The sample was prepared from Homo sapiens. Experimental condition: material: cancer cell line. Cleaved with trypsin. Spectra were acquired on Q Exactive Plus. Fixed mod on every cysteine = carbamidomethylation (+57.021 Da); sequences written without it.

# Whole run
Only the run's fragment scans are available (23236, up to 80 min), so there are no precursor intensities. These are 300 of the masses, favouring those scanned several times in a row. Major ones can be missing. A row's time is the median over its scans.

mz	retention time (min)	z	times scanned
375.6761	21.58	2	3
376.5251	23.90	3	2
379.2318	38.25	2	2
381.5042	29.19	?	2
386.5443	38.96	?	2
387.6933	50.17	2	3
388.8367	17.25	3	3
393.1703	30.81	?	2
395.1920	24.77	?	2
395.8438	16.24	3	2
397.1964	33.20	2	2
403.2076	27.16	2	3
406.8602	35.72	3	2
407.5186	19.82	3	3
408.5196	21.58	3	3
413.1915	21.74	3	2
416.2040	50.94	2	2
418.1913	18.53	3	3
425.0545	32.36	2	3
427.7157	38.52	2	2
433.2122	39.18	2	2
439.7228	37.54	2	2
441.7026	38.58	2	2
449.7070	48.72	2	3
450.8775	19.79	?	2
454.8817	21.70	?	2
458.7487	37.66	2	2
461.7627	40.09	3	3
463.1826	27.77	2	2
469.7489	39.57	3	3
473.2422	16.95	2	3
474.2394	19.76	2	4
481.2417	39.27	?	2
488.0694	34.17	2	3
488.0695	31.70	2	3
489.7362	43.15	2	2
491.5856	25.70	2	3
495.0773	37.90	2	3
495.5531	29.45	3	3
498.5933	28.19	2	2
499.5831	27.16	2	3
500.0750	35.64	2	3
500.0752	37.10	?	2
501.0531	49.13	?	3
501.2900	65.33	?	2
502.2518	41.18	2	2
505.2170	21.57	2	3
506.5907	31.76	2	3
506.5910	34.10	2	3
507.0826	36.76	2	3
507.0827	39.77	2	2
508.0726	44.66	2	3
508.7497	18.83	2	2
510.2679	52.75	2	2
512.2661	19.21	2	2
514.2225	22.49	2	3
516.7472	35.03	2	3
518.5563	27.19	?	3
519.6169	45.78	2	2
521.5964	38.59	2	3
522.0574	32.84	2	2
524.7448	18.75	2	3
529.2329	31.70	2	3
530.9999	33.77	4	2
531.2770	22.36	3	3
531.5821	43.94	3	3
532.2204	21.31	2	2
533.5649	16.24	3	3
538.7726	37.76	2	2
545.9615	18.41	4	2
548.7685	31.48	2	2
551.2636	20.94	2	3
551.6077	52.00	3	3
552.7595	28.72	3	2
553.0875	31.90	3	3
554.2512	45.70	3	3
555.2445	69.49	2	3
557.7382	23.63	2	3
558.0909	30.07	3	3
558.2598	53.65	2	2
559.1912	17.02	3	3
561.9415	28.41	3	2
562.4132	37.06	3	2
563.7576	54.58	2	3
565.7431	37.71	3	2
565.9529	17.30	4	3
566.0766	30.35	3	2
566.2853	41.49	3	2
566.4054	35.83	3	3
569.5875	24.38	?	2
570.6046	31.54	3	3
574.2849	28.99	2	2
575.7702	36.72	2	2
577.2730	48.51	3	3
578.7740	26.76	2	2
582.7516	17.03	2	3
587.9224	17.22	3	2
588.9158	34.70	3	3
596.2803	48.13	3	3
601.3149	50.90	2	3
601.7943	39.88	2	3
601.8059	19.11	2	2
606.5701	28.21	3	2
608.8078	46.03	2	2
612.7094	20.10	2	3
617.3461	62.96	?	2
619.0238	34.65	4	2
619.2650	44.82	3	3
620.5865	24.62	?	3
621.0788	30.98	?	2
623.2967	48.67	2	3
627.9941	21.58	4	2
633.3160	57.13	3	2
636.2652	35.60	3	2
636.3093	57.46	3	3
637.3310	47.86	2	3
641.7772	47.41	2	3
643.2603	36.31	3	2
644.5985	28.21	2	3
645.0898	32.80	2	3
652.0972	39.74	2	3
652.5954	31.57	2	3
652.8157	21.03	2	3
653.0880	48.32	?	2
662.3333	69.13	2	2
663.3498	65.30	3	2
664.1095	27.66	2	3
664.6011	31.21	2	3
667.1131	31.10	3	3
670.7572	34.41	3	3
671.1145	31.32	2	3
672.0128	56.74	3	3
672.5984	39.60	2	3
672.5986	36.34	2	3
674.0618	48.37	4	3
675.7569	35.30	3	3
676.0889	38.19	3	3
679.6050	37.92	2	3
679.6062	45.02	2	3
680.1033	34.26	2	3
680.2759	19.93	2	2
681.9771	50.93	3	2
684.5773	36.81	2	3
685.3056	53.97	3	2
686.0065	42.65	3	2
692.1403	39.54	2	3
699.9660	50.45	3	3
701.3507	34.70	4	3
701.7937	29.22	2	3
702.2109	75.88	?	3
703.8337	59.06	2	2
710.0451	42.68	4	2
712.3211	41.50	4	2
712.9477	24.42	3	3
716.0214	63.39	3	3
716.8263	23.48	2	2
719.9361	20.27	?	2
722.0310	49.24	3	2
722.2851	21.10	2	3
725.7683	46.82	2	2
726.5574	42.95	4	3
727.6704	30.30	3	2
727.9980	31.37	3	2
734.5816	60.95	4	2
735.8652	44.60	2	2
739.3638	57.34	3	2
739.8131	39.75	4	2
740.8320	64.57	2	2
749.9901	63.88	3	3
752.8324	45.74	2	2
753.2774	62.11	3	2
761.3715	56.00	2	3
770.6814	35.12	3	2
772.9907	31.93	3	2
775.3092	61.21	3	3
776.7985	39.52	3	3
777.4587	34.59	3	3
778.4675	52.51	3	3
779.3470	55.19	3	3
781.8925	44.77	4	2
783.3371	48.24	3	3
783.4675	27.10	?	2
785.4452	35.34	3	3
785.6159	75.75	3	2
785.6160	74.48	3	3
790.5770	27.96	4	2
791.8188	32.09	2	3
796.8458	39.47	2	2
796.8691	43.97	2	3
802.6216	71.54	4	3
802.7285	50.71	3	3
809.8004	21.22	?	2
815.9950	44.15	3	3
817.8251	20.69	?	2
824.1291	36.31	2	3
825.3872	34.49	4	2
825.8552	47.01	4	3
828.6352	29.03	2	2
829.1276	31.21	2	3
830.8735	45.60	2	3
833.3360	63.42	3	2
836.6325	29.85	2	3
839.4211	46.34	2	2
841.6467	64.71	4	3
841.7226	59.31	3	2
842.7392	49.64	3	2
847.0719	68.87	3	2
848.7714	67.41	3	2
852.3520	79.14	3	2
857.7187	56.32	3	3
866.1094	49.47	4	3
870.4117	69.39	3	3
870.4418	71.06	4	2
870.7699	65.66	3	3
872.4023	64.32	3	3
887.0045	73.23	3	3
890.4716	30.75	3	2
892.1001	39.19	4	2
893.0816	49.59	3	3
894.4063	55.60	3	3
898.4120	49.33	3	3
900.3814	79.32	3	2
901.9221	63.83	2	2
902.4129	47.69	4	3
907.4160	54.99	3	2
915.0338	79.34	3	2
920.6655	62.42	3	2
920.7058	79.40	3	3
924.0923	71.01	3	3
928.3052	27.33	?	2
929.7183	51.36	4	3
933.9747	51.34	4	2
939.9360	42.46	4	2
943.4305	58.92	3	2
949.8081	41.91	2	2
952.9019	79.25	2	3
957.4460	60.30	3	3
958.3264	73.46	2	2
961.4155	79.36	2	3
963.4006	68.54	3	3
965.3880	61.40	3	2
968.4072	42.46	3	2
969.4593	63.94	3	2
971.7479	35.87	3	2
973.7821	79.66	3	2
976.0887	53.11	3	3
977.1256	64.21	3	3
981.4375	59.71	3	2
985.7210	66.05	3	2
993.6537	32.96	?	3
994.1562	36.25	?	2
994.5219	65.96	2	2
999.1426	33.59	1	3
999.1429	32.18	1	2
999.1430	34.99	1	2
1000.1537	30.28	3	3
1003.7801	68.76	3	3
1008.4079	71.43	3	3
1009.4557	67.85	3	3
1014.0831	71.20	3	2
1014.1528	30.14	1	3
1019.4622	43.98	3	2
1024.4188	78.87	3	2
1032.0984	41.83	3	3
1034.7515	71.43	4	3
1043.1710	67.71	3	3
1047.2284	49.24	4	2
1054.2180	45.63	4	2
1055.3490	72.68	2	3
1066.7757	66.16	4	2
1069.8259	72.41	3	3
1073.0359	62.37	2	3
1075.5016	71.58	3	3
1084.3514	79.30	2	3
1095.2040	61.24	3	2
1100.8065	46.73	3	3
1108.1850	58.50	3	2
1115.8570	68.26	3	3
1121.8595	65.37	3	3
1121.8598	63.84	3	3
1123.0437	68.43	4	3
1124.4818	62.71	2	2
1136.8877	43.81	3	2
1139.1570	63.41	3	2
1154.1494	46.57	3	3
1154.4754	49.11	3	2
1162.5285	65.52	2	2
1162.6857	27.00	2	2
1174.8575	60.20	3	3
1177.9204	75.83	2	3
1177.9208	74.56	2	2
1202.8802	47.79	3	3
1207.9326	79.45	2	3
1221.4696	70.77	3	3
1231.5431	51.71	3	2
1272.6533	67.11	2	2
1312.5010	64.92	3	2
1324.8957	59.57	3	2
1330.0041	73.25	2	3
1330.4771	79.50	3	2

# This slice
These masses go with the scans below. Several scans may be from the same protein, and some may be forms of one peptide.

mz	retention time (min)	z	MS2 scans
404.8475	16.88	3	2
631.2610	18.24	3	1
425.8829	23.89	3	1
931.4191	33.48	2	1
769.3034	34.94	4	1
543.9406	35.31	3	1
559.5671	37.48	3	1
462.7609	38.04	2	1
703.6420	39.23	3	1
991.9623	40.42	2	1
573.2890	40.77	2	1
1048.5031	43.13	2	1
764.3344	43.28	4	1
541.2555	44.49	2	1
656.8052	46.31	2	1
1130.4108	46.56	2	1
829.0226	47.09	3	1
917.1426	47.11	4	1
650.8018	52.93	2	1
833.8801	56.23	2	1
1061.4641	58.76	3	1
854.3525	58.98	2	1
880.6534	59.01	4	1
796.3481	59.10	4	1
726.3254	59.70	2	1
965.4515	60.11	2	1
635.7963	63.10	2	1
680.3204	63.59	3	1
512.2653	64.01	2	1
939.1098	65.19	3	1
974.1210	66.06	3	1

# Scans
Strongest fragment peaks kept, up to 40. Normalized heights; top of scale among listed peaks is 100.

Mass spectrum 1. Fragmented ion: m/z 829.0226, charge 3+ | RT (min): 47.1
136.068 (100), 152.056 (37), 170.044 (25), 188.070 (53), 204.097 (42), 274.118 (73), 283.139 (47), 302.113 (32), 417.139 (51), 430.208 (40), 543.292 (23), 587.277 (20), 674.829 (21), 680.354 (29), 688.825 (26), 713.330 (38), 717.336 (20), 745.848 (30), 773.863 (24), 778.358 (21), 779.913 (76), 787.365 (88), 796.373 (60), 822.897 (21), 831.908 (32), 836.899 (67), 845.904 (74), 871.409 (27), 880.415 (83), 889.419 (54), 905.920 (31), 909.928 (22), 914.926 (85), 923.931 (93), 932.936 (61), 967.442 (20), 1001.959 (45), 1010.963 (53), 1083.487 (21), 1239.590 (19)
Identified fragments: 204.097 is y2+ | 283.139 is b3+ | 430.208 is b4+ | 543.292 is b5+ | 680.354 is b6+ | 1239.590 is b11+ | 688.825 is b12++ | 717.336 is b13++ | 745.848 is b14++ | 796.373 is b15++ | 845.904 is b16++ | 787.365 is b15-H2O++ | 836.899 is b16-H2O++ | 880.415 is b17-H3PO4++ | 923.931 is b18-H3PO4++ | 967.442 is b19-H3PO4++ | 1010.963 is b20-H3PO4++
Candidate: PGQFIHTNWTGHGGTVS[+79.9663]SSSYNA
Assignment confidence: very low, 20%
Runners-up: PGQFIHTNWTGHGGTVSSS[+79.9663]SYNA, very low, 20%; PGQFIHTNWTGHGGTVSS[+79.9663]SSYNA, very low, 20%; PGQFIHTNWTGHGGTVSSSSY[+79.9663]NA, very low, 15%
The doubt is over which residue is modified.
Protein: 6-phosphogluconate dehydrogenase, decarboxylating (PGD, P52209), if the peptide is right

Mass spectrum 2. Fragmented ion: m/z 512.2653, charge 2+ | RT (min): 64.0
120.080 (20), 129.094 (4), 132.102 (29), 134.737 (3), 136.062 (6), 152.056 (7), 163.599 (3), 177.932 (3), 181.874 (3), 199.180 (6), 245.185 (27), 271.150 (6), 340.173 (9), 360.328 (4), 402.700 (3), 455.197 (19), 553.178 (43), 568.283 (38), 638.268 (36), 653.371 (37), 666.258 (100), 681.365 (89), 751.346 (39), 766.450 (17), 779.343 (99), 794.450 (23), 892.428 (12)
Identified fragments: 132.102 is y1+ | 245.185 is y2+ | 271.150 is b2+ | 553.178 is b4+ | 666.258 is b5+ | 779.343 is b6+ | 892.428 is b7+ | 340.173 is b3-H3PO4+ | 455.197 is b4-H3PO4+ | 568.283 is b5-H3PO4+ | 681.365 is b6-H3PO4+ | 794.450 is b7-H3PO4+ | 638.268 is a5+ | 751.346 is a6+
Candidate: RNS[+79.9663]DLLLL
Assignment confidence: very high, 99%
Protein: Protein GOLM2 (GOLM2, Q6P4E1)

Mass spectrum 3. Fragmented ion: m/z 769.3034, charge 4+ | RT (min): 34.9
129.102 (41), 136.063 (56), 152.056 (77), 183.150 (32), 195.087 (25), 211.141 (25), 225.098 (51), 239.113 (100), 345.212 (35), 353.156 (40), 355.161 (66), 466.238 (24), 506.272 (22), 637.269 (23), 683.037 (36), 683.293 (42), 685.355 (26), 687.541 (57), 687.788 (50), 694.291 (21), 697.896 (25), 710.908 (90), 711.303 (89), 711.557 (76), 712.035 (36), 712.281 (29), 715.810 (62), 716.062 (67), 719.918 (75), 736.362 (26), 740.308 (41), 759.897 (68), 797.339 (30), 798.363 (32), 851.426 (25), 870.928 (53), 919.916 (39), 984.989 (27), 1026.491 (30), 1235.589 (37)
Identified fragments: none
Candidate: unknown

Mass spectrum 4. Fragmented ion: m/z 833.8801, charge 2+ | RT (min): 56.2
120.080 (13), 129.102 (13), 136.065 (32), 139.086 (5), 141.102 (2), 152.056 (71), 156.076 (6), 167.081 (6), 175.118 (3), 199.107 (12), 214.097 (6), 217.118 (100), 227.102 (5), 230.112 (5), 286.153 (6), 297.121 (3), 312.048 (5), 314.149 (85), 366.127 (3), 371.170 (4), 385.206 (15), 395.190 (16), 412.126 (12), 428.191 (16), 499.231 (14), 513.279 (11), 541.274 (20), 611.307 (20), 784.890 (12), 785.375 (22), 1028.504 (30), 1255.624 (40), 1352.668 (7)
Identified fragments: 217.118 is y2+ | 385.206 is y4+ | 611.307 is y6+ | 1028.504 is y10+ | 1255.624 is y13+ | 412.126 is b3+ | 199.107 is y2-H2O+ | 167.081 is b2-H3PO4+ | 314.149 is b3-H3PO4+ | 371.170 is b4-H3PO4+ | 428.191 is b5-H3PO4+ | 541.274 is b6-H3PO4+ | 1352.668 is b14-H3PO4+ | 784.890 is p-H3PO4++ | 227.102 is internal PE | 395.190 is internal PEPA | 120.080 is imm. F
Candidate: S[+79.9663]PFGGLGTMKPEPAPT
Assignment confidence: very high, 99%
Protein: Trinucleotide repeat-containing gene 18 protein (TNRC18, O15417)

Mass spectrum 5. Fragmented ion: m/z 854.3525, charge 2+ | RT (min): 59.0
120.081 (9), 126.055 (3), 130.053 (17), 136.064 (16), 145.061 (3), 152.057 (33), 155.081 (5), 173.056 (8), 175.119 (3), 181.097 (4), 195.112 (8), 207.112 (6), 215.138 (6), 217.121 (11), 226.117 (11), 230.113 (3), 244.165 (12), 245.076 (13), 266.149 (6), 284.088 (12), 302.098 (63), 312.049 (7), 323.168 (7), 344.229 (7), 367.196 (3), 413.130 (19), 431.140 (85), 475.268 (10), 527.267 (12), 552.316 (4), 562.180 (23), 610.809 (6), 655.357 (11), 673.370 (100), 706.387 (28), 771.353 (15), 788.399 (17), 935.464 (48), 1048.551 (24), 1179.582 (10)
Identified fragments: 771.353 is y6+ | 302.098 is b3+ | 431.140 is b4+ | 562.180 is b5+ | 344.229 is y3-H3PO4+ | 475.268 is y4-H3PO4+ | 673.370 is y6-H3PO4+ | 788.399 is y7-H3PO4+ | 935.464 is y8-H3PO4+ | 1048.551 is y9-H3PO4+ | 1179.582 is y10-H3PO4+ | 284.088 is b3-H2O+ | 413.130 is b4-H2O+ | 145.061 is internal GD-CO | 173.056 is internal GD | 245.076 is internal DE | 120.081 is imm. F
Candidate: [+42.0106]-SGDEMIFDPTMS[+79.9663]KK
Assignment confidence: very high, 98%
Protein: Eukaryotic translation initiation factor 2 subunit 2 (EIF2S2, P20042)

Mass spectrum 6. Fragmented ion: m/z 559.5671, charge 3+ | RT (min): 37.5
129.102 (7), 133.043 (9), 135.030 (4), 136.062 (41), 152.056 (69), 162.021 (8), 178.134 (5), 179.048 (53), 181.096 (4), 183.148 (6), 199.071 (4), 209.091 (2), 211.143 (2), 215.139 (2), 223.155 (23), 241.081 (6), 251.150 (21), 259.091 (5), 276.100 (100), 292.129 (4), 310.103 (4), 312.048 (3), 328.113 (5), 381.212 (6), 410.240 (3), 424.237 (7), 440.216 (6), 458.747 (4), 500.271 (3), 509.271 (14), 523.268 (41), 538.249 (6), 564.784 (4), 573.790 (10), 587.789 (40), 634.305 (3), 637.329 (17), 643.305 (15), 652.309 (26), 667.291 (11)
Identified fragments: 179.048 is y1+ | 276.100 is y2+ | 251.150 is b2+ | 637.329 is b5+ | 424.237 is b7++ | 458.747 is b8-H3PO4++ | 523.268 is b9-H3PO4++ | 587.789 is b10-H3PO4++ | 652.309 is b11-H3PO4++ | 223.155 is a2+ | 183.148 is internal PL-CO | 211.143 is internal PL | 241.081 is internal EE-H2O | 259.091 is internal EE | 500.271 is internal IKEE | 133.043 is imm. C(cam)
Candidate: HIKEEPLS[+79.9663]EEEPC
Assignment confidence: very high, 99%
Protein: Nucleolar protein 58 (NOP58, Q9Y2X3)

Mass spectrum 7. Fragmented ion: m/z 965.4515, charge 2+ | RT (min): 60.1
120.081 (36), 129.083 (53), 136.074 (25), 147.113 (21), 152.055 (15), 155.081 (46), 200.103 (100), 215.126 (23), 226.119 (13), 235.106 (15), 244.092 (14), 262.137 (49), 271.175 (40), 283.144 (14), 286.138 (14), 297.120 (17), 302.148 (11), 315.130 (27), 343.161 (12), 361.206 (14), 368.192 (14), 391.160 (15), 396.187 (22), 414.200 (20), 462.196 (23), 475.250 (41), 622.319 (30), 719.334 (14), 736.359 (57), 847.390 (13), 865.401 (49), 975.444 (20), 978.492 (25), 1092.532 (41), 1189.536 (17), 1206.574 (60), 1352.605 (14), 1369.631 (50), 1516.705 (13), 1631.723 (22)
Identified fragments: 147.113 is y1+ | 262.137 is y2+ | 361.206 is y3+ | 475.250 is y4+ | 622.319 is y5+ | 736.359 is y6+ | 865.401 is y7+ | 978.492 is y8+ | 1092.532 is y9+ | 1206.574 is y10+ | 1369.631 is y11+ | 1516.705 is y12+ | 1631.723 is y13+ | 200.103 is b3+ | 414.200 is b5+ | 719.334 is y6-NH3+ | 847.390 is y7-H2O+ | 1189.536 is y10-NH3+ | 1352.605 is y11-NH3+ | 396.187 is b5-H2O+ | 244.092 is internal EN | 286.138 is internal AVD | 343.161 is internal GAVD | 391.160 is internal ENF | 120.081 is imm. F | 136.074 is imm. Y
Candidate: AGAVDFYNNLENFNVDK
Assignment confidence: very high, 99%
Protein: Glycogen [starch] synthase, muscle (GYS1, P13807)

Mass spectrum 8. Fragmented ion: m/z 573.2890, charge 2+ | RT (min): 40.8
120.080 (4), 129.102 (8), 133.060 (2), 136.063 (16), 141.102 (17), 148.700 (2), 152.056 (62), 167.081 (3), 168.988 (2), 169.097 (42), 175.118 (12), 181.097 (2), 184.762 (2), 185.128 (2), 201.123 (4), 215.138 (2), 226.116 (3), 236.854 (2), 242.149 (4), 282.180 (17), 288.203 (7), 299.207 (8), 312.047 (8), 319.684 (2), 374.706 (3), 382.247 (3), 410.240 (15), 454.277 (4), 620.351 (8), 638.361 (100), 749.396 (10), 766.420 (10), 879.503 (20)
Identified fragments: none
Candidate: not identified

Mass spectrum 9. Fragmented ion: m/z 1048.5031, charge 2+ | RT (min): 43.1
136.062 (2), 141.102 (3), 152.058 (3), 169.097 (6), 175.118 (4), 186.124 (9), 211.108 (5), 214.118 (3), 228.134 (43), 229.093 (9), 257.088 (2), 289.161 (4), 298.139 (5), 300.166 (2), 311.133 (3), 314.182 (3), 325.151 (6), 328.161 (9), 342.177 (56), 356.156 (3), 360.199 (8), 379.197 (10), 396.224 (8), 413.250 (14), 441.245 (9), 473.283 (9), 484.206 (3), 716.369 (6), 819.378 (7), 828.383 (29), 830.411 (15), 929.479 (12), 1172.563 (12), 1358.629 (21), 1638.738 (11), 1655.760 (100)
Identified fragments: 175.118 is y1+ | 289.161 is y2+ | 360.199 is y3+ | 473.283 is y4+ | 716.369 is y6+ | 830.411 is y7+ | 929.479 is y8+ | 1172.563 is y10+ | 1358.629 is y12+ | 1655.760 is y15+ | 828.383 is y15++ | 228.134 is b2+ | 342.177 is b3+ | 441.245 is b4+ | 1638.738 is y15-NH3+ | 819.378 is y15-H2O++ | 211.108 is b2-NH3+ | 325.151 is b3-NH3+ | 314.182 is a3+ | 413.250 is a4+ | 141.102 is internal PA-CO | 169.097 is internal PA | 186.124 is internal NV-CO | 214.118 is internal NV | 229.093 is internal NN | 298.139 is internal PAE | 328.161 is internal NNV | 484.206 is internal PAEGE
Candidate: INNVPAEGENEVNNELANR
Assignment confidence: very high, 99%
Protein: CYFIP-related Rac1 interactor B (CYRIB, Q9NUQ9)

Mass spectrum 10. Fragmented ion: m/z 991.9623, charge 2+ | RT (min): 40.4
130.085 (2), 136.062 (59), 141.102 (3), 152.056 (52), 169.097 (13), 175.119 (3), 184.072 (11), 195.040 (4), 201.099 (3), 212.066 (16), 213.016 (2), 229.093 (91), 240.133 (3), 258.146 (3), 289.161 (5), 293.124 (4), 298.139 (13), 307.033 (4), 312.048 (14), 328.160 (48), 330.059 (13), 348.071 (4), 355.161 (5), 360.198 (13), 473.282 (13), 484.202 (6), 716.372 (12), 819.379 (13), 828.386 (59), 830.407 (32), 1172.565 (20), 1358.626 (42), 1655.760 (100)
Against scan 9, the neutral mass is about 113.08 Da lighter. The peaks in common include that scan's y3+, y4+, y6+, y7+, y10+, y12+, y15+ and y15++. Moved by the same mass: that scan's b3+ to 229.093 (b2+ here), b4+ to 328.160 (b3+ here).
Identified fragments: 175.119 is y1+ | 289.161 is y2+ | 360.198 is y3+ | 473.282 is y4+ | 716.372 is y6+ | 830.407 is y7+ | 1172.565 is y10+ | 1358.626 is y12+ | 1655.760 is y15+ | 828.386 is y15++ | 229.093 is b2+ | 328.160 is b3+ | 819.379 is y15-H2O++ | 212.066 is b2-NH3+ | 201.099 is a2+ | 141.102 is internal PA-CO | 169.097 is internal PA | 298.139 is internal PAE | 355.161 is internal PAEG | 484.202 is internal PAEGE
Candidate: NNVPAEGENEVNNELANR
Assignment confidence: very high, 99%
Protein: CYFIP-related Rac1 interactor B (CYRIB, Q9NUQ9)

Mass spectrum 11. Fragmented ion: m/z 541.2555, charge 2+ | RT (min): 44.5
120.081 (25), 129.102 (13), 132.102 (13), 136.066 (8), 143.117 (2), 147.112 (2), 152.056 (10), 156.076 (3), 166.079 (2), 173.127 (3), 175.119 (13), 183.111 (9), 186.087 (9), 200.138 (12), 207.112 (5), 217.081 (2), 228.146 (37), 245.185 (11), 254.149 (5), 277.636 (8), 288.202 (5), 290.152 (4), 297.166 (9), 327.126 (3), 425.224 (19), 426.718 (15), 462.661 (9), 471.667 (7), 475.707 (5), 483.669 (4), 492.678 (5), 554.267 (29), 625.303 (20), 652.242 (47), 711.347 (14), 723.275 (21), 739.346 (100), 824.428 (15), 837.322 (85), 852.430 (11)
Identified fragments: 132.102 is y1+ | 245.185 is y2+ | 228.146 is b2+ | 652.242 is b5+ | 723.275 is b6+ | 837.322 is b7+ | 475.707 is b8++ | 297.166 is b3-H3PO4+ | 425.224 is b4-H3PO4+ | 554.267 is b5-H3PO4+ | 277.636 is b5-H3PO4++ | 625.303 is b6-H3PO4+ | 739.346 is b7-H3PO4+ | 852.430 is b8-H3PO4+ | 426.718 is b8-H3PO4++ | 186.087 is internal AN
Candidate: RAS[+79.9663]QEANLL
Assignment confidence: very high, 99%
Protein: Mitotic deacetylase-associated SANT domain protein (MIDEAS, Q6PJG2)

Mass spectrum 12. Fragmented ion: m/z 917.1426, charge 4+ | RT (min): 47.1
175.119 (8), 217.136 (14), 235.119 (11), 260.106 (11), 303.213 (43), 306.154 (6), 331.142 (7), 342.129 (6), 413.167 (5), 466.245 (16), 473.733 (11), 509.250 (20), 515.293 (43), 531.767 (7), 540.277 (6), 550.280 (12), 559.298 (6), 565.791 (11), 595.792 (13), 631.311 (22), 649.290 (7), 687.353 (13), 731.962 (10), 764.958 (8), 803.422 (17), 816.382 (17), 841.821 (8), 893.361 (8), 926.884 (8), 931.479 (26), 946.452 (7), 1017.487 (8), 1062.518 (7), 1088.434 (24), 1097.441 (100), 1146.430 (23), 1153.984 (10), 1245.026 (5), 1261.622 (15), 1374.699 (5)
Identified fragments: 175.119 is y1+ | 303.213 is y2+ | 515.293 is y4+ | 816.382 is y7+ | 1146.430 is y20++ | 550.280 is b5+ | 803.422 is b8+ | 931.479 is b9+ | 466.245 is b9++ | 1062.518 is b10+ | 531.767 is b10++ | 595.792 is b11++ | 1261.622 is b12+ | 631.311 is b12++ | 1374.699 is b13+ | 841.821 is y15-H3PO4++ | 926.884 is y17-H3PO4++ | 1097.441 is y20-H3PO4++ | 1153.984 is y21-H3PO4++ | 217.136 is a2+ | 235.119 is internal PH | 260.106 is internal QM | 306.154 is internal PHA | 331.142 is internal MQA | 342.129 is internal PED | 413.167 is internal PEDA | 559.298 is internal PHAPGV | 649.290 is internal PEDAVH
Candidate: MLPHAPGVQMQAIPEDAVHEDS[+79.9663]GDEDGEDPDKR
Assignment confidence: high, 90%
Protein: Histone deacetylase 2 (HDAC2, Q92769)

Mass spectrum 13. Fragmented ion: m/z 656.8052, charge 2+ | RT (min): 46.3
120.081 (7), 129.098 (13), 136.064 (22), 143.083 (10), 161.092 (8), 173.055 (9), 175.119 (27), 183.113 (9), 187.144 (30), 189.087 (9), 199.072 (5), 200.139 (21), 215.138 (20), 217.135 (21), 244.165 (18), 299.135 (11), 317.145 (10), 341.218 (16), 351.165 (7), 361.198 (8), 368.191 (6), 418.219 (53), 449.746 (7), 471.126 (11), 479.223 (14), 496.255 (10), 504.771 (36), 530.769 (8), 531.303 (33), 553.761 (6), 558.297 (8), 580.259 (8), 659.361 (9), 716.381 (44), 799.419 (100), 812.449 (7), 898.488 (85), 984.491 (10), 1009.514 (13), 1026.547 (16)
Identified fragments: 175.119 is y1+ | 361.198 is y2+ | 418.219 is y3+ | 531.303 is y4+ | 659.361 is y5+ | 716.381 is y6+ | 189.087 is b2+ | 317.145 is b3+ | 799.419 is y7-H3PO4+ | 898.488 is y8-H3PO4+ | 449.746 is y8-H3PO4++ | 1026.547 is y9-H3PO4+ | 553.761 is y9-H2O++ | 299.135 is b3-H2O+ | 161.092 is a2+
Candidate: TSQVT[+79.9663]GQIGWR
Assignment confidence: very high, 99%
Protein: AP-2 complex subunit mu (AP2M1, Q96CW1)

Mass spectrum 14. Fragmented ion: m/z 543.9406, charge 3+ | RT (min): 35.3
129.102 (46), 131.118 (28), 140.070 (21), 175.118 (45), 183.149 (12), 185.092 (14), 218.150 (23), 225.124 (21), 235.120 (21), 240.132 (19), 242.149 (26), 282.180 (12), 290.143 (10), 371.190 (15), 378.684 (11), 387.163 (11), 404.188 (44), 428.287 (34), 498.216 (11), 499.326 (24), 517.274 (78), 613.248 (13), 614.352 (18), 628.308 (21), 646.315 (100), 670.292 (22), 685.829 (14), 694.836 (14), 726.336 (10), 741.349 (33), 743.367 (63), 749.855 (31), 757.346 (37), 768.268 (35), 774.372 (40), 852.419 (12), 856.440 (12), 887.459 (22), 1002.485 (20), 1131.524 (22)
Identified fragments: 175.118 is y1+ | 290.143 is y2+ | 404.188 is y3+ | 517.274 is y4+ | 646.315 is y5+ | 774.372 is y6+ | 887.459 is y7+ | 1002.485 is y8+ | 1131.524 is y9+ | 694.836 is y11++ | 242.149 is b2+ | 371.190 is b3+ | 856.440 is b7+ | 387.163 is y3-NH3+ | 628.308 is y5-H2O+ | 757.346 is y6-NH3+ | 378.684 is y6-H2O++ | 685.829 is y11-H2O++ | 749.855 is y12-H2O++ | 225.124 is b2-NH3+ | 726.336 is b6-NH3+
Candidate: LQEKEDLQELNDR
Assignment confidence: very high, 99%
Protein: Prelamin-A/C (LMNA, P02545)

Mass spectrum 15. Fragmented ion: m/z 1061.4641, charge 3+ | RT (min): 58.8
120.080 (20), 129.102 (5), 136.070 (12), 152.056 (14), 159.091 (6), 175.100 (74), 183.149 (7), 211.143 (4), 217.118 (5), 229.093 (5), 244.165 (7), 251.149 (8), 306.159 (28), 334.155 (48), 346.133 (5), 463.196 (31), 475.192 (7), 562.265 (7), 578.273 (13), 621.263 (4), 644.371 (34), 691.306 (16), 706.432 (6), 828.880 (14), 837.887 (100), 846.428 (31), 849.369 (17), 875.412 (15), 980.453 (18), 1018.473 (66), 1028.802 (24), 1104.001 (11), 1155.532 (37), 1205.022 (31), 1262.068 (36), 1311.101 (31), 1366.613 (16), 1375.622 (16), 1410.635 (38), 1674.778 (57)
Identified fragments: 644.371 is y5+ | 846.428 is y7+ | 1018.473 is y9+ | 1155.532 is y10+ | 578.273 is y10++ | 1674.778 is y15+ | 837.887 is y15++ | 980.453 is y18++ | 334.155 is b2+ | 463.196 is b3+ | 562.265 is b4+ | 828.880 is y15-H2O++ | 1262.068 is y23-H3PO4++ | 1410.635 is b12-H3PO4+ | 306.159 is a2+ | 1028.802 is p-H3PO4+++ | 120.080 is imm. F | 159.091 is imm. W
Candidate: FWEVIS[+79.9663]DEHGIDPTGTYHGDSDLQLDR
Assignment confidence: high, 90%
Protein: Tubulin beta chain (TUBB, P07437)

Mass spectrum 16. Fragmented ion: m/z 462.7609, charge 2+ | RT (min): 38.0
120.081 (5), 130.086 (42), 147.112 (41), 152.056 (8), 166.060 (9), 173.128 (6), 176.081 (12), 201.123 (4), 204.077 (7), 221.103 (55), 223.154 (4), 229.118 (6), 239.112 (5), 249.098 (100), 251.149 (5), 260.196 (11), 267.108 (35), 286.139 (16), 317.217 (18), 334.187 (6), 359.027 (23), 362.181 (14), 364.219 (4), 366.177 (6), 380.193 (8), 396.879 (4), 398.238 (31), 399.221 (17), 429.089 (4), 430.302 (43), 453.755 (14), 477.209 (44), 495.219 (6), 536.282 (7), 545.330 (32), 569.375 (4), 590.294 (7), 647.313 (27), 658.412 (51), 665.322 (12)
Identified fragments: 147.112 is y1+ | 260.196 is y2+ | 317.217 is y3+ | 430.302 is y4+ | 545.330 is y5+ | 658.412 is y6+ | 398.238 is y7++ | 267.108 is b2+ | 380.193 is b3+ | 495.219 is b4+ | 665.322 is b6+ | 130.086 is y1-NH3+ | 249.098 is b2-H2O+ | 362.181 is b3-H2O+ | 477.209 is b4-H2O+ | 590.294 is b5-H2O+ | 647.313 is b6-H2O+ | 239.112 is a2+ | 453.755 is p-H2O++ | 201.123 is internal ID-CO | 223.154 is internal HI-CO | 229.118 is internal ID | 251.149 is internal HI | 286.139 is internal DLG | 366.177 is internal HID | 399.221 is internal IDLG
Candidate: EHIDLGIK
Assignment confidence: very high, 99%
Protein: Large ribosomal subunit protein uL5 (RPL11, P62913)

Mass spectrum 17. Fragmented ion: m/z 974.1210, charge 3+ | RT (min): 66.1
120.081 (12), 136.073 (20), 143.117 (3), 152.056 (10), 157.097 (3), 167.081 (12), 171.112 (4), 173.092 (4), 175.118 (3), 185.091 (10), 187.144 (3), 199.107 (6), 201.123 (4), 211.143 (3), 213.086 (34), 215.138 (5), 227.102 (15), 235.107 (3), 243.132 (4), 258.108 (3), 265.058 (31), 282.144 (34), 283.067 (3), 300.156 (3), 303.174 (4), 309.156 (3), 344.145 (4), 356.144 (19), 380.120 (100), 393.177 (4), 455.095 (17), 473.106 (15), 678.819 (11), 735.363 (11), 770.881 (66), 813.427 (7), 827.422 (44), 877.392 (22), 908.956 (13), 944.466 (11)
Identified fragments: 283.067 is y2+ | 380.120 is y3+ | 173.092 is b2+ | 678.819 is b11++ | 735.363 is b12++ | 770.881 is b13++ | 827.422 is b14++ | 908.956 is b15++ | 944.466 is b16++ | 185.091 is y2-H3PO4+ | 265.058 is y2-H2O+ | 282.144 is y3-H3PO4+ | 187.144 is internal TL-CO | 199.107 is internal PE-CO | 211.143 is internal LP | 215.138 is internal TL | 227.102 is internal PE | 235.107 is internal YA | 258.108 is internal EQ | 356.144 is internal PEE | 120.081 is imm. F
Candidate: TAEQYQFLHHTLALYAGQLPEEPS[+79.9663]P
Assignment confidence: high, 90%
Protein: Tyrosine-protein phosphatase non-receptor type 7 (PTPN7, P35236)

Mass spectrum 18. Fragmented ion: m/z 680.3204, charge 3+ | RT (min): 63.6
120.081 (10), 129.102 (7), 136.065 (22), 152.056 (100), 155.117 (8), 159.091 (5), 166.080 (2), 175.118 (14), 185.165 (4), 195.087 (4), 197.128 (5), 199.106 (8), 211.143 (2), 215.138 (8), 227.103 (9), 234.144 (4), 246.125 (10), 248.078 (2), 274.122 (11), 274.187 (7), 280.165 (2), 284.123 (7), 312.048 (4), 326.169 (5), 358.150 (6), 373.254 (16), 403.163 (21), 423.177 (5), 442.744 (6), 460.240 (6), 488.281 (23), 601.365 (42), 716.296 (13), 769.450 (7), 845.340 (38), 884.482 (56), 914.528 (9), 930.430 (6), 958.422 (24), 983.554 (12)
Identified fragments: 175.118 is y1+ | 274.187 is y2+ | 373.254 is y3+ | 488.281 is y4+ | 601.365 is y5+ | 195.087 is b2+ | 358.150 is b3+ | 716.296 is b7+ | 845.340 is b8+ | 423.177 is b8++ | 958.422 is b9+ | 769.450 is y7-H3PO4+ | 884.482 is y8-H3PO4+ | 442.744 is y8-H3PO4++ | 983.554 is y9-H3PO4+ | 930.430 is a9+
Candidate: GHYTEGAELVDS[+79.9663]VLDVVR
Assignment confidence: very high, 99%
Protein: Tubulin beta chain (TUBB, P07437) (or a close relative)

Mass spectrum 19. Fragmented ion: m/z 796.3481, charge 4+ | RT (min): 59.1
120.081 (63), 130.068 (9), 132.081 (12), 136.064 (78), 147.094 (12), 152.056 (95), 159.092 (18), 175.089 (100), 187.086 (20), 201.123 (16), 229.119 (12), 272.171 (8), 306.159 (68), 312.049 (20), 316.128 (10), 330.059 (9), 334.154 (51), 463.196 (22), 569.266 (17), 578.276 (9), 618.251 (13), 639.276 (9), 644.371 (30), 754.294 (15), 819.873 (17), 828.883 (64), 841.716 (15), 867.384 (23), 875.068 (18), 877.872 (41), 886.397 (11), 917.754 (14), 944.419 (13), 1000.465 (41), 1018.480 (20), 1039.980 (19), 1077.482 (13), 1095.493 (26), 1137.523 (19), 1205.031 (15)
Same neutral mass as scan 15, in a different charge state and at about the same time. A modification may sit on another residue here, which would move the fragments between the two sites. The peaks in common include scan 15's b2+, b3+ and y5+.
Identified fragments: 644.371 is y5+ | 618.251 is y10++ | 877.872 is y15++ | 334.154 is b2+ | 463.196 is b3+ | 1000.465 is y9-H3PO4+ | 1137.523 is y10-H3PO4+ | 569.266 is y10-H3PO4++ | 828.883 is y15-H3PO4++ | 886.397 is y16-H3PO4++ | 1039.980 is y19-H3PO4++ | 306.159 is a2+ | 201.123 is internal IS | 229.119 is internal EV | 316.128 is internal WE | 120.081 is imm. F | 159.092 is imm. W
Candidate: FWEVISDEHGIDPTGTYHGDS[+79.9663]DLQLDR
Assignment confidence: high, 90%
Protein: Tubulin beta chain (TUBB, P07437)

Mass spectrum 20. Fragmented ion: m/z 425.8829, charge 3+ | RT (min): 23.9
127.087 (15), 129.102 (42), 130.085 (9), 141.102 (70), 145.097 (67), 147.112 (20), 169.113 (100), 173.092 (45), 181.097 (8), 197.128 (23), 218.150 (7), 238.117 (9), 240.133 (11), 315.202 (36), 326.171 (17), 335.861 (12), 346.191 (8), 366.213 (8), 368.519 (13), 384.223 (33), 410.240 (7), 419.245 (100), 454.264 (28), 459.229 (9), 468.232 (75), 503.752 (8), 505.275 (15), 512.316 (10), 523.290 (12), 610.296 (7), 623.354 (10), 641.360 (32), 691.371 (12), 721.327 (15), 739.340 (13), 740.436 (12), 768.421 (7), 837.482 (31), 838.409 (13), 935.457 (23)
Identified fragments: 147.112 is y1+ | 218.150 is y2+ | 315.202 is y3+ | 610.296 is y5+ | 739.340 is y6+ | 838.409 is y7+ | 935.457 is y8+ | 468.232 is y8++ | 503.752 is y9++ | 368.519 is y10+++ | 173.092 is b2+ | 129.102 is y1-H2O+ | 130.085 is y1-NH3+ | 384.223 is y4-H3PO4+ | 512.316 is y5-H3PO4+ | 641.360 is y6-H3PO4+ | 721.327 is y6-H2O+ | 740.436 is y7-H3PO4+ | 837.482 is y8-H3PO4+ | 419.245 is y8-H3PO4++ | 459.229 is y8-H2O++ | 145.097 is a2+ | 197.128 is internal PV | 326.171 is internal PVE | 454.264 is internal PVEK
Candidate: ATPAPVEKS[+79.9663]PAK
Assignment confidence: very high, 99%
Protein: Histone H1.5 (H1-5, P16401)

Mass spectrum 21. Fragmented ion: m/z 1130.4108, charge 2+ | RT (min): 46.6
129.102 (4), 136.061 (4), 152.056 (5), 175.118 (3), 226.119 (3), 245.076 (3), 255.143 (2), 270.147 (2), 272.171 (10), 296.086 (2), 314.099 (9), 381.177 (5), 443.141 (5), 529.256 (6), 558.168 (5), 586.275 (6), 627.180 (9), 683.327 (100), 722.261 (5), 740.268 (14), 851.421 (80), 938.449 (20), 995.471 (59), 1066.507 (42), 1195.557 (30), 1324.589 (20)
Identified fragments: 175.118 is y1+ | 272.171 is y2+ | 529.256 is y4+ | 586.275 is y5+ | 683.327 is y6+ | 851.421 is y8+ | 938.449 is y9+ | 995.471 is y10+ | 1066.507 is y11+ | 1195.557 is y12+ | 1324.589 is y13+ | 255.143 is y2-NH3+ | 314.099 is b3-H3PO4+ | 443.141 is b4-H3PO4+ | 558.168 is b5-H3PO4+ | 226.119 is internal APG | 245.076 is internal ED
Candidate: S[+79.9663]EDEDS[+79.9663]LEEAGSPAPGPCPR
Assignment confidence: very high, 99%
Protein: Kelch domain-containing protein 4 (KLHDC4, Q8TBB5)

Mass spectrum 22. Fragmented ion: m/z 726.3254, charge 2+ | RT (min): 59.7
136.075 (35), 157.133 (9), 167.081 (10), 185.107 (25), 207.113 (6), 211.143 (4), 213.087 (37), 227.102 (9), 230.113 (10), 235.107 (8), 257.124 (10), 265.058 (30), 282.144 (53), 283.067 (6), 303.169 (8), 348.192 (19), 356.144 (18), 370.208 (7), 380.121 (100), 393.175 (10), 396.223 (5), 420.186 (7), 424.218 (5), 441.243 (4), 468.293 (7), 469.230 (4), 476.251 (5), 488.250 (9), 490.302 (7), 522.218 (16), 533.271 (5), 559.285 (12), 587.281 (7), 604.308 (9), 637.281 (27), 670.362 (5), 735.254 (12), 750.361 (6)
Identified fragments: 283.067 is y2+ | 380.121 is y3+ | 735.254 is y6+ | 348.192 is b3+ | 476.251 is b5+ | 604.308 is b6+ | 265.058 is y2-H2O+ | 282.144 is y3-H3PO4+ | 637.281 is y6-H3PO4+ | 750.361 is y7-H3PO4+ | 587.281 is b6-NH3+ | 157.133 is a2+ | 207.113 is internal YA-CO | 211.143 is internal LP | 227.102 is internal PE | 235.107 is internal YA | 257.124 is internal AGQ | 356.144 is internal PEE | 370.208 is internal AGQL | 396.223 is internal GQLP | 420.186 is internal YAGQ | 469.230 is internal LPEE | 136.075 is imm. Y
Candidate: ALYAGQLPEEPS[+79.9663]P
Assignment confidence: very high, 99%
Protein: Tyrosine-protein phosphatase non-receptor type 7 (PTPN7, P35236)

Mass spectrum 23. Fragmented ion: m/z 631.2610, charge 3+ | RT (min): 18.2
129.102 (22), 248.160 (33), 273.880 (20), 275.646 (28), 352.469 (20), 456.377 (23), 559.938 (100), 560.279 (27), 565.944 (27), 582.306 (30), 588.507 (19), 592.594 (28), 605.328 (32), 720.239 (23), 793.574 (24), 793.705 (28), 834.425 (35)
Identified fragments: 248.160 is y2+ | 605.328 is y7+ | 834.425 is y9+ | 129.102 is y1-H2O+
Candidate: GRASS[+79.9663]HS[+79.9663]SQTQGGGSVTK
Assignment confidence: very low, 10%
Runners-up: GRAS[+79.9663]S[+79.9663]HSSQTQGGGSVTK, very low, 10%; GRAS[+79.9663]SHS[+79.9663]SQTQGGGSVTK, very low, 10%; GRASS[+79.9663]HSS[+79.9663]QTQGGGSVTK, very low, 5%
The doubt is over which residue is modified.
Protein: Prelamin-A/C (LMNA, P02545), if the peptide is right

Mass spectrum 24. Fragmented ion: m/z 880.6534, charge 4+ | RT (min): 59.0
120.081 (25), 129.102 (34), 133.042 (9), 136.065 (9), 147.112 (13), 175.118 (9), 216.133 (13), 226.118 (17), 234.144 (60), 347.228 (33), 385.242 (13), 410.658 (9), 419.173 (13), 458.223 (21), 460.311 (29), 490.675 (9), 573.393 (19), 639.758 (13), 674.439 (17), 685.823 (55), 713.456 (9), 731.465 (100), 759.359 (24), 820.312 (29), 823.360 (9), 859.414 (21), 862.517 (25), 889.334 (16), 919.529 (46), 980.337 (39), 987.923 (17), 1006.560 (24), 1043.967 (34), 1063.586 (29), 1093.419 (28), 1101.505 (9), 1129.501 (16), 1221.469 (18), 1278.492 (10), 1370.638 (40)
Identified fragments: 147.112 is y1+ | 234.144 is y2+ | 347.228 is y3+ | 460.311 is y4+ | 573.393 is y5+ | 674.439 is y6+ | 731.465 is y7+ | 862.517 is y8+ | 919.529 is y9+ | 1006.560 is y10+ | 1063.586 is y11+ | 458.223 is b4+ | 820.312 is b7+ | 410.658 is b7++ | 980.337 is b8+ | 490.675 is b8++ | 1093.419 is b9+ | 1221.469 is b10+ | 1278.492 is b11+ | 639.758 is b11++ | 129.102 is y1-H2O+ | 216.133 is y2-H2O+ | 713.456 is y7-H2O+ | 1043.967 is b18-H3PO4++ | 1129.501 is b21-H3PO4++ | 385.242 is internal GTLL | 120.081 is imm. F | 133.042 is imm. C(cam)
Candidate: KEAESCDCLQGFQLTHS[+79.9663]LGGGTGSGMGTLLISK
Assignment confidence: low, 45%
Runners-up: KEAESCDCLQGFQLT[+79.9663]HSLGGGTGSGMGTLLISK, very low, 35%; KEAESCDCLQGFQLT[+79.9663]HSLGGGTGSGMGTLLLSK, very low, 15%
Protein: Tubulin beta chain (TUBB, P07437) (or a close relative)

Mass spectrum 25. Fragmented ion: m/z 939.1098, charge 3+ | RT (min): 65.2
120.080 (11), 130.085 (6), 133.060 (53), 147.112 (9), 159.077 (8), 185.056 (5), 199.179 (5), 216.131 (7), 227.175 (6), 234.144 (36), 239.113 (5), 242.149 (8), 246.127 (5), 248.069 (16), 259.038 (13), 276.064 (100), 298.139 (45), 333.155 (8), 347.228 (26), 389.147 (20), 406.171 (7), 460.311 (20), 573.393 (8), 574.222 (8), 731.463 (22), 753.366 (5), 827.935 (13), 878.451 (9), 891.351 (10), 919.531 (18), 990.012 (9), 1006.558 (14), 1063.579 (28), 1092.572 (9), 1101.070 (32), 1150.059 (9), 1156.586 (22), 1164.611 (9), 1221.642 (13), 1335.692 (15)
Identified fragments: 147.112 is y1+ | 234.144 is y2+ | 347.228 is y3+ | 460.311 is y4+ | 573.393 is y5+ | 731.463 is y7+ | 919.531 is y9+ | 1006.558 is y10+ | 1063.579 is y11+ | 1221.642 is y13+ | 1335.692 is y15+ | 1150.059 is y23++ | 276.064 is b2+ | 389.147 is b3+ | 574.222 is b5+ | 130.085 is y1-NH3+ | 216.131 is y2-H2O+ | 827.935 is y18-H3PO4++ | 878.451 is y19-H3PO4++ | 1101.070 is y23-H3PO4++ | 248.069 is a2+ | 159.077 is internal GT | 199.179 is internal LL-CO | 227.175 is internal LL | 239.113 is internal TH | 242.149 is internal LQ | 333.155 is internal QGF | 120.080 is imm. F
Candidate: DCLQGFQLTHS[+79.9663]LGGGTGSGMGTLLISK
Assignment confidence: high, 90%
Runners-up: DCLQGFQLT[+79.9663]HSLGGGTGSGMGTLLISK, very low, 5%
The doubt is over which residue is modified.
Protein: Tubulin beta chain (TUBB, P07437) (or a close relative)

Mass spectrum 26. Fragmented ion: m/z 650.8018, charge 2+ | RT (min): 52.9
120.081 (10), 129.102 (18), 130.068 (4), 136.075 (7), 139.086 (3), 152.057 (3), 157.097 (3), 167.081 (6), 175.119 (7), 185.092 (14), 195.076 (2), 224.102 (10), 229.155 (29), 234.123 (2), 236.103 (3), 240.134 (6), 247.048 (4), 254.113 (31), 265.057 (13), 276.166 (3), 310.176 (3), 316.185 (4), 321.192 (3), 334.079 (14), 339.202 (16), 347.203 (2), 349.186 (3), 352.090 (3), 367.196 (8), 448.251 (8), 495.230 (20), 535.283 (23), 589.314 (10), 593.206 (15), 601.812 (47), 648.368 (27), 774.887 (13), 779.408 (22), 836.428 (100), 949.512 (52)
Identified fragments: 175.119 is y1+ | 276.166 is y2+ | 347.203 is y3+ | 448.251 is y4+ | 535.283 is y5+ | 648.368 is y6+ | 779.408 is y7+ | 836.428 is y8+ | 949.512 is y9+ | 265.057 is b2+ | 352.090 is b3+ | 167.081 is b2-H3PO4+ | 247.048 is b2-H2O+ | 254.113 is b3-H3PO4+ | 334.079 is b3-H2O+ | 367.196 is b4-H3PO4+ | 601.812 is p-H3PO4++ | 157.097 is internal PS-CO | 185.092 is internal PS
Candidate: S[+79.9663]PSLGMLSTATR
Assignment confidence: high, 95%
Protein: Genetic suppressor element 1 (GSE1, Q14687)

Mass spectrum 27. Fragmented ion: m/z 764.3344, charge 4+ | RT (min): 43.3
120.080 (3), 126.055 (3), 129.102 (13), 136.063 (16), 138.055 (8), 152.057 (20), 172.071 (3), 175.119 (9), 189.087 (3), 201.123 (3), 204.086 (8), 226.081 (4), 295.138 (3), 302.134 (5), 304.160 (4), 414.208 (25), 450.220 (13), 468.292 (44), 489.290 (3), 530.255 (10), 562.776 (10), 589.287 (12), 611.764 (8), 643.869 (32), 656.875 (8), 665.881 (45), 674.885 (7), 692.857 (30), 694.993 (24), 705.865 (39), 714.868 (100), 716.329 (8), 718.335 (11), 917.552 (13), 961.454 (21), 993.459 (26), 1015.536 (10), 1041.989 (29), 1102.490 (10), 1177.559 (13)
Identified fragments: 175.119 is y1+ | 304.160 is y2+ | 530.255 is y4+ | 1177.559 is y9+ | 589.287 is y9++ | 993.459 is y16++ | 1041.989 is y17++ | 694.993 is y17+++ | 302.134 is b3+ | 450.220 is y7-H2O++
Candidate: SDVSELSSS[+79.9663]PPGPYHQEPYVCKPEER
Assignment confidence: low, 50%
Runners-up: SDVSELSS[+79.9663]SPPGPYHQEPYVCKPEER, very low, 10%; SDVSELS[+79.9663]SSPPGPYHQEPYVCKPEER, very low, 10%; SDVS[+79.9663]ELSSSPPGPYHQEPYVCKPEER, very low, 10%
The doubt is over which residue is modified.
Protein: 5'-AMP-activated protein kinase subunit beta-1 (PRKAB1, Q9Y478)

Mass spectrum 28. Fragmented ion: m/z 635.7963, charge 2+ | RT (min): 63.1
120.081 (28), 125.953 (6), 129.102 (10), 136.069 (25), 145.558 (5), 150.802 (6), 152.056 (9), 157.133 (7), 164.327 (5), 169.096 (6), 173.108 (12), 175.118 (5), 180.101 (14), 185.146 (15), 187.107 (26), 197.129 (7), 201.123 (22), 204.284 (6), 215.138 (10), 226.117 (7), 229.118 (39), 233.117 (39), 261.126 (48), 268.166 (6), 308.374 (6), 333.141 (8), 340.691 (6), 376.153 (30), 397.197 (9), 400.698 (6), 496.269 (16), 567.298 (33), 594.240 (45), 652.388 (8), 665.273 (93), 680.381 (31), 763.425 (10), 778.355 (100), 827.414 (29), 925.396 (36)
Identified fragments: 233.117 is y2+ | 594.240 is b5+ | 665.273 is b6+ | 333.141 is b6++ | 778.355 is b7+ | 925.396 is b8+ | 397.197 is b4-H3PO4+ | 496.269 is b5-H3PO4+ | 567.298 is b6-H3PO4+ | 680.381 is b7-H3PO4+ | 340.691 is b7-H3PO4++ | 827.414 is b8-H3PO4+ | 201.123 is internal LD-CO | 229.118 is internal LD | 261.126 is internal LM[+15.9949] | 376.153 is internal M[+15.9949]LD
Candidate: RGS[+79.9663]NVALM[+15.9949]LDV
Assignment confidence: very high, 99%
Protein: Tyrosine-protein phosphatase non-receptor type 7 (PTPN7, P35236)

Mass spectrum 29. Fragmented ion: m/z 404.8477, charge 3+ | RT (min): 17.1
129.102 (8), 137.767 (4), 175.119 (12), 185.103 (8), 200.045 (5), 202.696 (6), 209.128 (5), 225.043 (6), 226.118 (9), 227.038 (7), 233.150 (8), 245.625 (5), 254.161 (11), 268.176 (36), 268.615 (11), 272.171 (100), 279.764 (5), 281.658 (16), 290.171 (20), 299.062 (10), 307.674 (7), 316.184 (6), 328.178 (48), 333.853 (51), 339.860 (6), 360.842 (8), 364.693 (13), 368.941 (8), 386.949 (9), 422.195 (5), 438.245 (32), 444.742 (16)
Identified fragments: 175.119 is y1+ | 272.171 is y2+ | 268.615 is y4++ | 254.161 is y2-H2O+ | 438.245 is y4-H3PO4+ | 268.176 is b2-NH3+ | 290.171 is b5-H3PO4++ | 422.195 is b7-H3PO4++ | 226.118 is internal PQ
Candidate: KRPQS[+79.9663]PS[+79.9663]PR
Assignment confidence: high, 90%
Protein: Protein SCAF11 (SCAF11, Q99590)

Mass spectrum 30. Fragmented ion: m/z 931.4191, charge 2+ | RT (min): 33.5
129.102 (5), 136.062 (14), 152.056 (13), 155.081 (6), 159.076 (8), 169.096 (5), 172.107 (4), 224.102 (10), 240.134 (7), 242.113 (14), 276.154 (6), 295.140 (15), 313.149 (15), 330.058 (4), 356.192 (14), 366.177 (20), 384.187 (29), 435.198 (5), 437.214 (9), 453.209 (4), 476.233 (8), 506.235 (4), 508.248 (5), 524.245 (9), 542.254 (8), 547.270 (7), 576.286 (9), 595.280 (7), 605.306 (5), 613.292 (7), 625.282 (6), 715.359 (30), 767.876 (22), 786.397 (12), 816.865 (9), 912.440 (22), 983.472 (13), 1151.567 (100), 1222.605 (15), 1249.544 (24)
Identified fragments: 276.154 is y2+ | 476.233 is y4+ | 547.270 is y5+ | 715.359 is y7+ | 786.397 is y8+ | 1249.544 is y13+ | 816.865 is y18++ | 159.076 is b2+ | 384.187 is b5+ | 542.254 is b7+ | 613.292 is b8+ | 129.102 is y1-H2O+ | 912.440 is y10-H3PO4+ | 983.472 is y11-H3PO4+ | 1151.567 is y13-H3PO4+ | 576.286 is y13-H3PO4++ | 1222.605 is y14-H3PO4+ | 767.876 is y18-H3PO4++ | 366.177 is b5-H2O+ | 453.209 is b6-H2O+ | 524.245 is b7-H2O+ | 595.280 is b8-H2O+ | 356.192 is a5+ | 155.081 is internal PG | 169.096 is internal AP | 224.102 is internal PGS-H2O | 240.134 is internal AAP | 242.113 is internal PGS | 313.149 is internal APGS
Candidate: SAAPGSAAPAAGS[+79.9663]APAAAEEK
Assignment confidence: very high, 99%
Protein: Large ribosomal subunit protein P2 (RPLP2, P05387)

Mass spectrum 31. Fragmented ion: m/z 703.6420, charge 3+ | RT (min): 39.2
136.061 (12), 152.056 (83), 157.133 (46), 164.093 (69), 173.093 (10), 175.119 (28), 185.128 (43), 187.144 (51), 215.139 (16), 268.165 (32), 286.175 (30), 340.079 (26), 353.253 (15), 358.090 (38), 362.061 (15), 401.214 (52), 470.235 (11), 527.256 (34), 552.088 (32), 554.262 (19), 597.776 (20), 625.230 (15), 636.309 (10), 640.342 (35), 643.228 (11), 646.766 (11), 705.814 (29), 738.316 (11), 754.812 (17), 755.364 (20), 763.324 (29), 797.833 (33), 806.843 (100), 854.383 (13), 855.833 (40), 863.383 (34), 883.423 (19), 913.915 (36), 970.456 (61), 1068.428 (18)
Identified fragments: 175.119 is y1+ | 401.214 is y3+ | 625.230 is y5+ | 738.316 is y6+ | 1068.428 is y9+ | 646.766 is y11++ | 855.833 is y15++ | 185.128 is b2+ | 286.175 is b3+ | 470.235 is y4-H3PO4+ | 527.256 is y5-H3PO4+ | 640.342 is y6-H3PO4+ | 755.364 is y7-H3PO4+ | 883.423 is y8-H3PO4+ | 970.456 is y9-H3PO4+ | 554.262 is y10-H3PO4++ | 597.776 is y11-H3PO4++ | 705.814 is y13-H3PO4++ | 763.324 is y14-H3PO4++ | 806.843 is y15-H3PO4++ | 863.383 is y16-H3PO4++ | 913.915 is y17-H3PO4++ | 268.165 is b3-H2O+ | 157.133 is a2+ | 173.093 is internal AT | 187.144 is internal TL-CO | 215.139 is internal TL
Candidate: LATLSDTDSHSQDLGS[+79.9663]PER
Assignment confidence: very high, 99%
Protein: Cell cycle checkpoint control protein RAD9A (RAD9A, Q99638)

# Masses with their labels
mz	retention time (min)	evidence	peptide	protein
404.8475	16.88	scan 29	KRPQS[+79.9663]PS[+79.9663]PR	SCAF11
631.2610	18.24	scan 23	GRASS[+79.9663]HS[+79.9663]SQTQGGGSVTK (only a guess)	LMNA, if the peptide is right
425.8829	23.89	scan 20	ATPAPVEKS[+79.9663]PAK	H1-5
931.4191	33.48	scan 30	SAAPGSAAPAAGS[+79.9663]APAAAEEK	RPLP2
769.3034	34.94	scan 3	not assigned	-
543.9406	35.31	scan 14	LQEKEDLQELNDR	LMNA
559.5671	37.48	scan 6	HIKEEPLS[+79.9663]EEEPC	NOP58
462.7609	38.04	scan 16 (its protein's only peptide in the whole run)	EHIDLGIK	RPL11 (rests on one peptide)
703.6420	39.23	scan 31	LATLSDTDSHSQDLGS[+79.9663]PER	RAD9A
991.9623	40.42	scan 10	NNVPAEGENEVNNELANR	CYRIB
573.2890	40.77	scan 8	not assigned	-
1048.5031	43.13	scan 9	INNVPAEGENEVNNELANR	CYRIB
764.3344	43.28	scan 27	SDVSELSSS[+79.9663]PPGPYHQEPYVCKPEER (site uncertain)	PRKAB1
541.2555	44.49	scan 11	RAS[+79.9663]QEANLL	MIDEAS
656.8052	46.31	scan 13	TSQVT[+79.9663]GQIGWR	AP2M1
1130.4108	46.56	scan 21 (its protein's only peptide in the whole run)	S[+79.9663]EDEDS[+79.9663]LEEAGSPAPGPCPR	KLHDC4 (rests on one peptide)
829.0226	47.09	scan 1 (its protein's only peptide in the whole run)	PGQFIHTNWTGHGGTVS[+79.9663]SSSYNA (only a guess)	PGD, if the peptide is right (rests on one peptide)
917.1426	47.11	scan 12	MLPHAPGVQMQAIPEDAVHEDS[+79.9663]GDEDGEDPDKR	HDAC2
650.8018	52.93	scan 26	S[+79.9663]PSLGMLSTATR	GSE1
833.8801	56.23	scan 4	S[+79.9663]PFGGLGTMKPEPAPT	TNRC18
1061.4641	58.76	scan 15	FWEVIS[+79.9663]DEHGIDPTGTYHGDSDLQLDR	TUBB
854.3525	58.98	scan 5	[+42.0106]-SGDEMIFDPTMS[+79.9663]KK	EIF2S2
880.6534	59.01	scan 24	KEAESCDCLQGFQLTHS[+79.9663]LGGGTGSGMGTLLISK (site uncertain)	TUBB (or a close relative)
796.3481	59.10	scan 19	FWEVISDEHGIDPTGTYHGDS[+79.9663]DLQLDR	TUBB
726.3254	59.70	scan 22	ALYAGQLPEEPS[+79.9663]P	PTPN7
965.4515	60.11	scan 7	AGAVDFYNNLENFNVDK	GYS1
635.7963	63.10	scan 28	RGS[+79.9663]NVALM[+15.9949]LDV	PTPN7
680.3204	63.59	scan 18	GHYTEGAELVDS[+79.9663]VLDVVR	TUBB (or a close relative)
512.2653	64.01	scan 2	RNS[+79.9663]DLLLL	GOLM2
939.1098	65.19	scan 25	DCLQGFQLTHS[+79.9663]LGGGTGSGMGTLLISK (site uncertain)	TUBB (or a close relative)
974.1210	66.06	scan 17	TAEQYQFLHHTLALYAGQLPEEPS[+79.9663]P	PTPN7

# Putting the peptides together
- Scans 9 and 10: 2 peptides of CYFIP-related Rac1 interactor B (CYRIB, Q9NUQ9). These scans cover residues 168-186 of its 324 residues.
- Scans 15, 18, 19, 24 and 25: 4 peptides of Tubulin beta chain (TUBB, P07437). These scans cover residues 20-46 and 104-154 of its 444 residues. 3 of the peptides could also come from a close relative.
- Scans 17, 22 and 28: 3 peptides of Tyrosine-protein phosphatase non-receptor type 7 (PTPN7, P35236). These scans cover residues 42-52 and 336-360 of its 360 residues.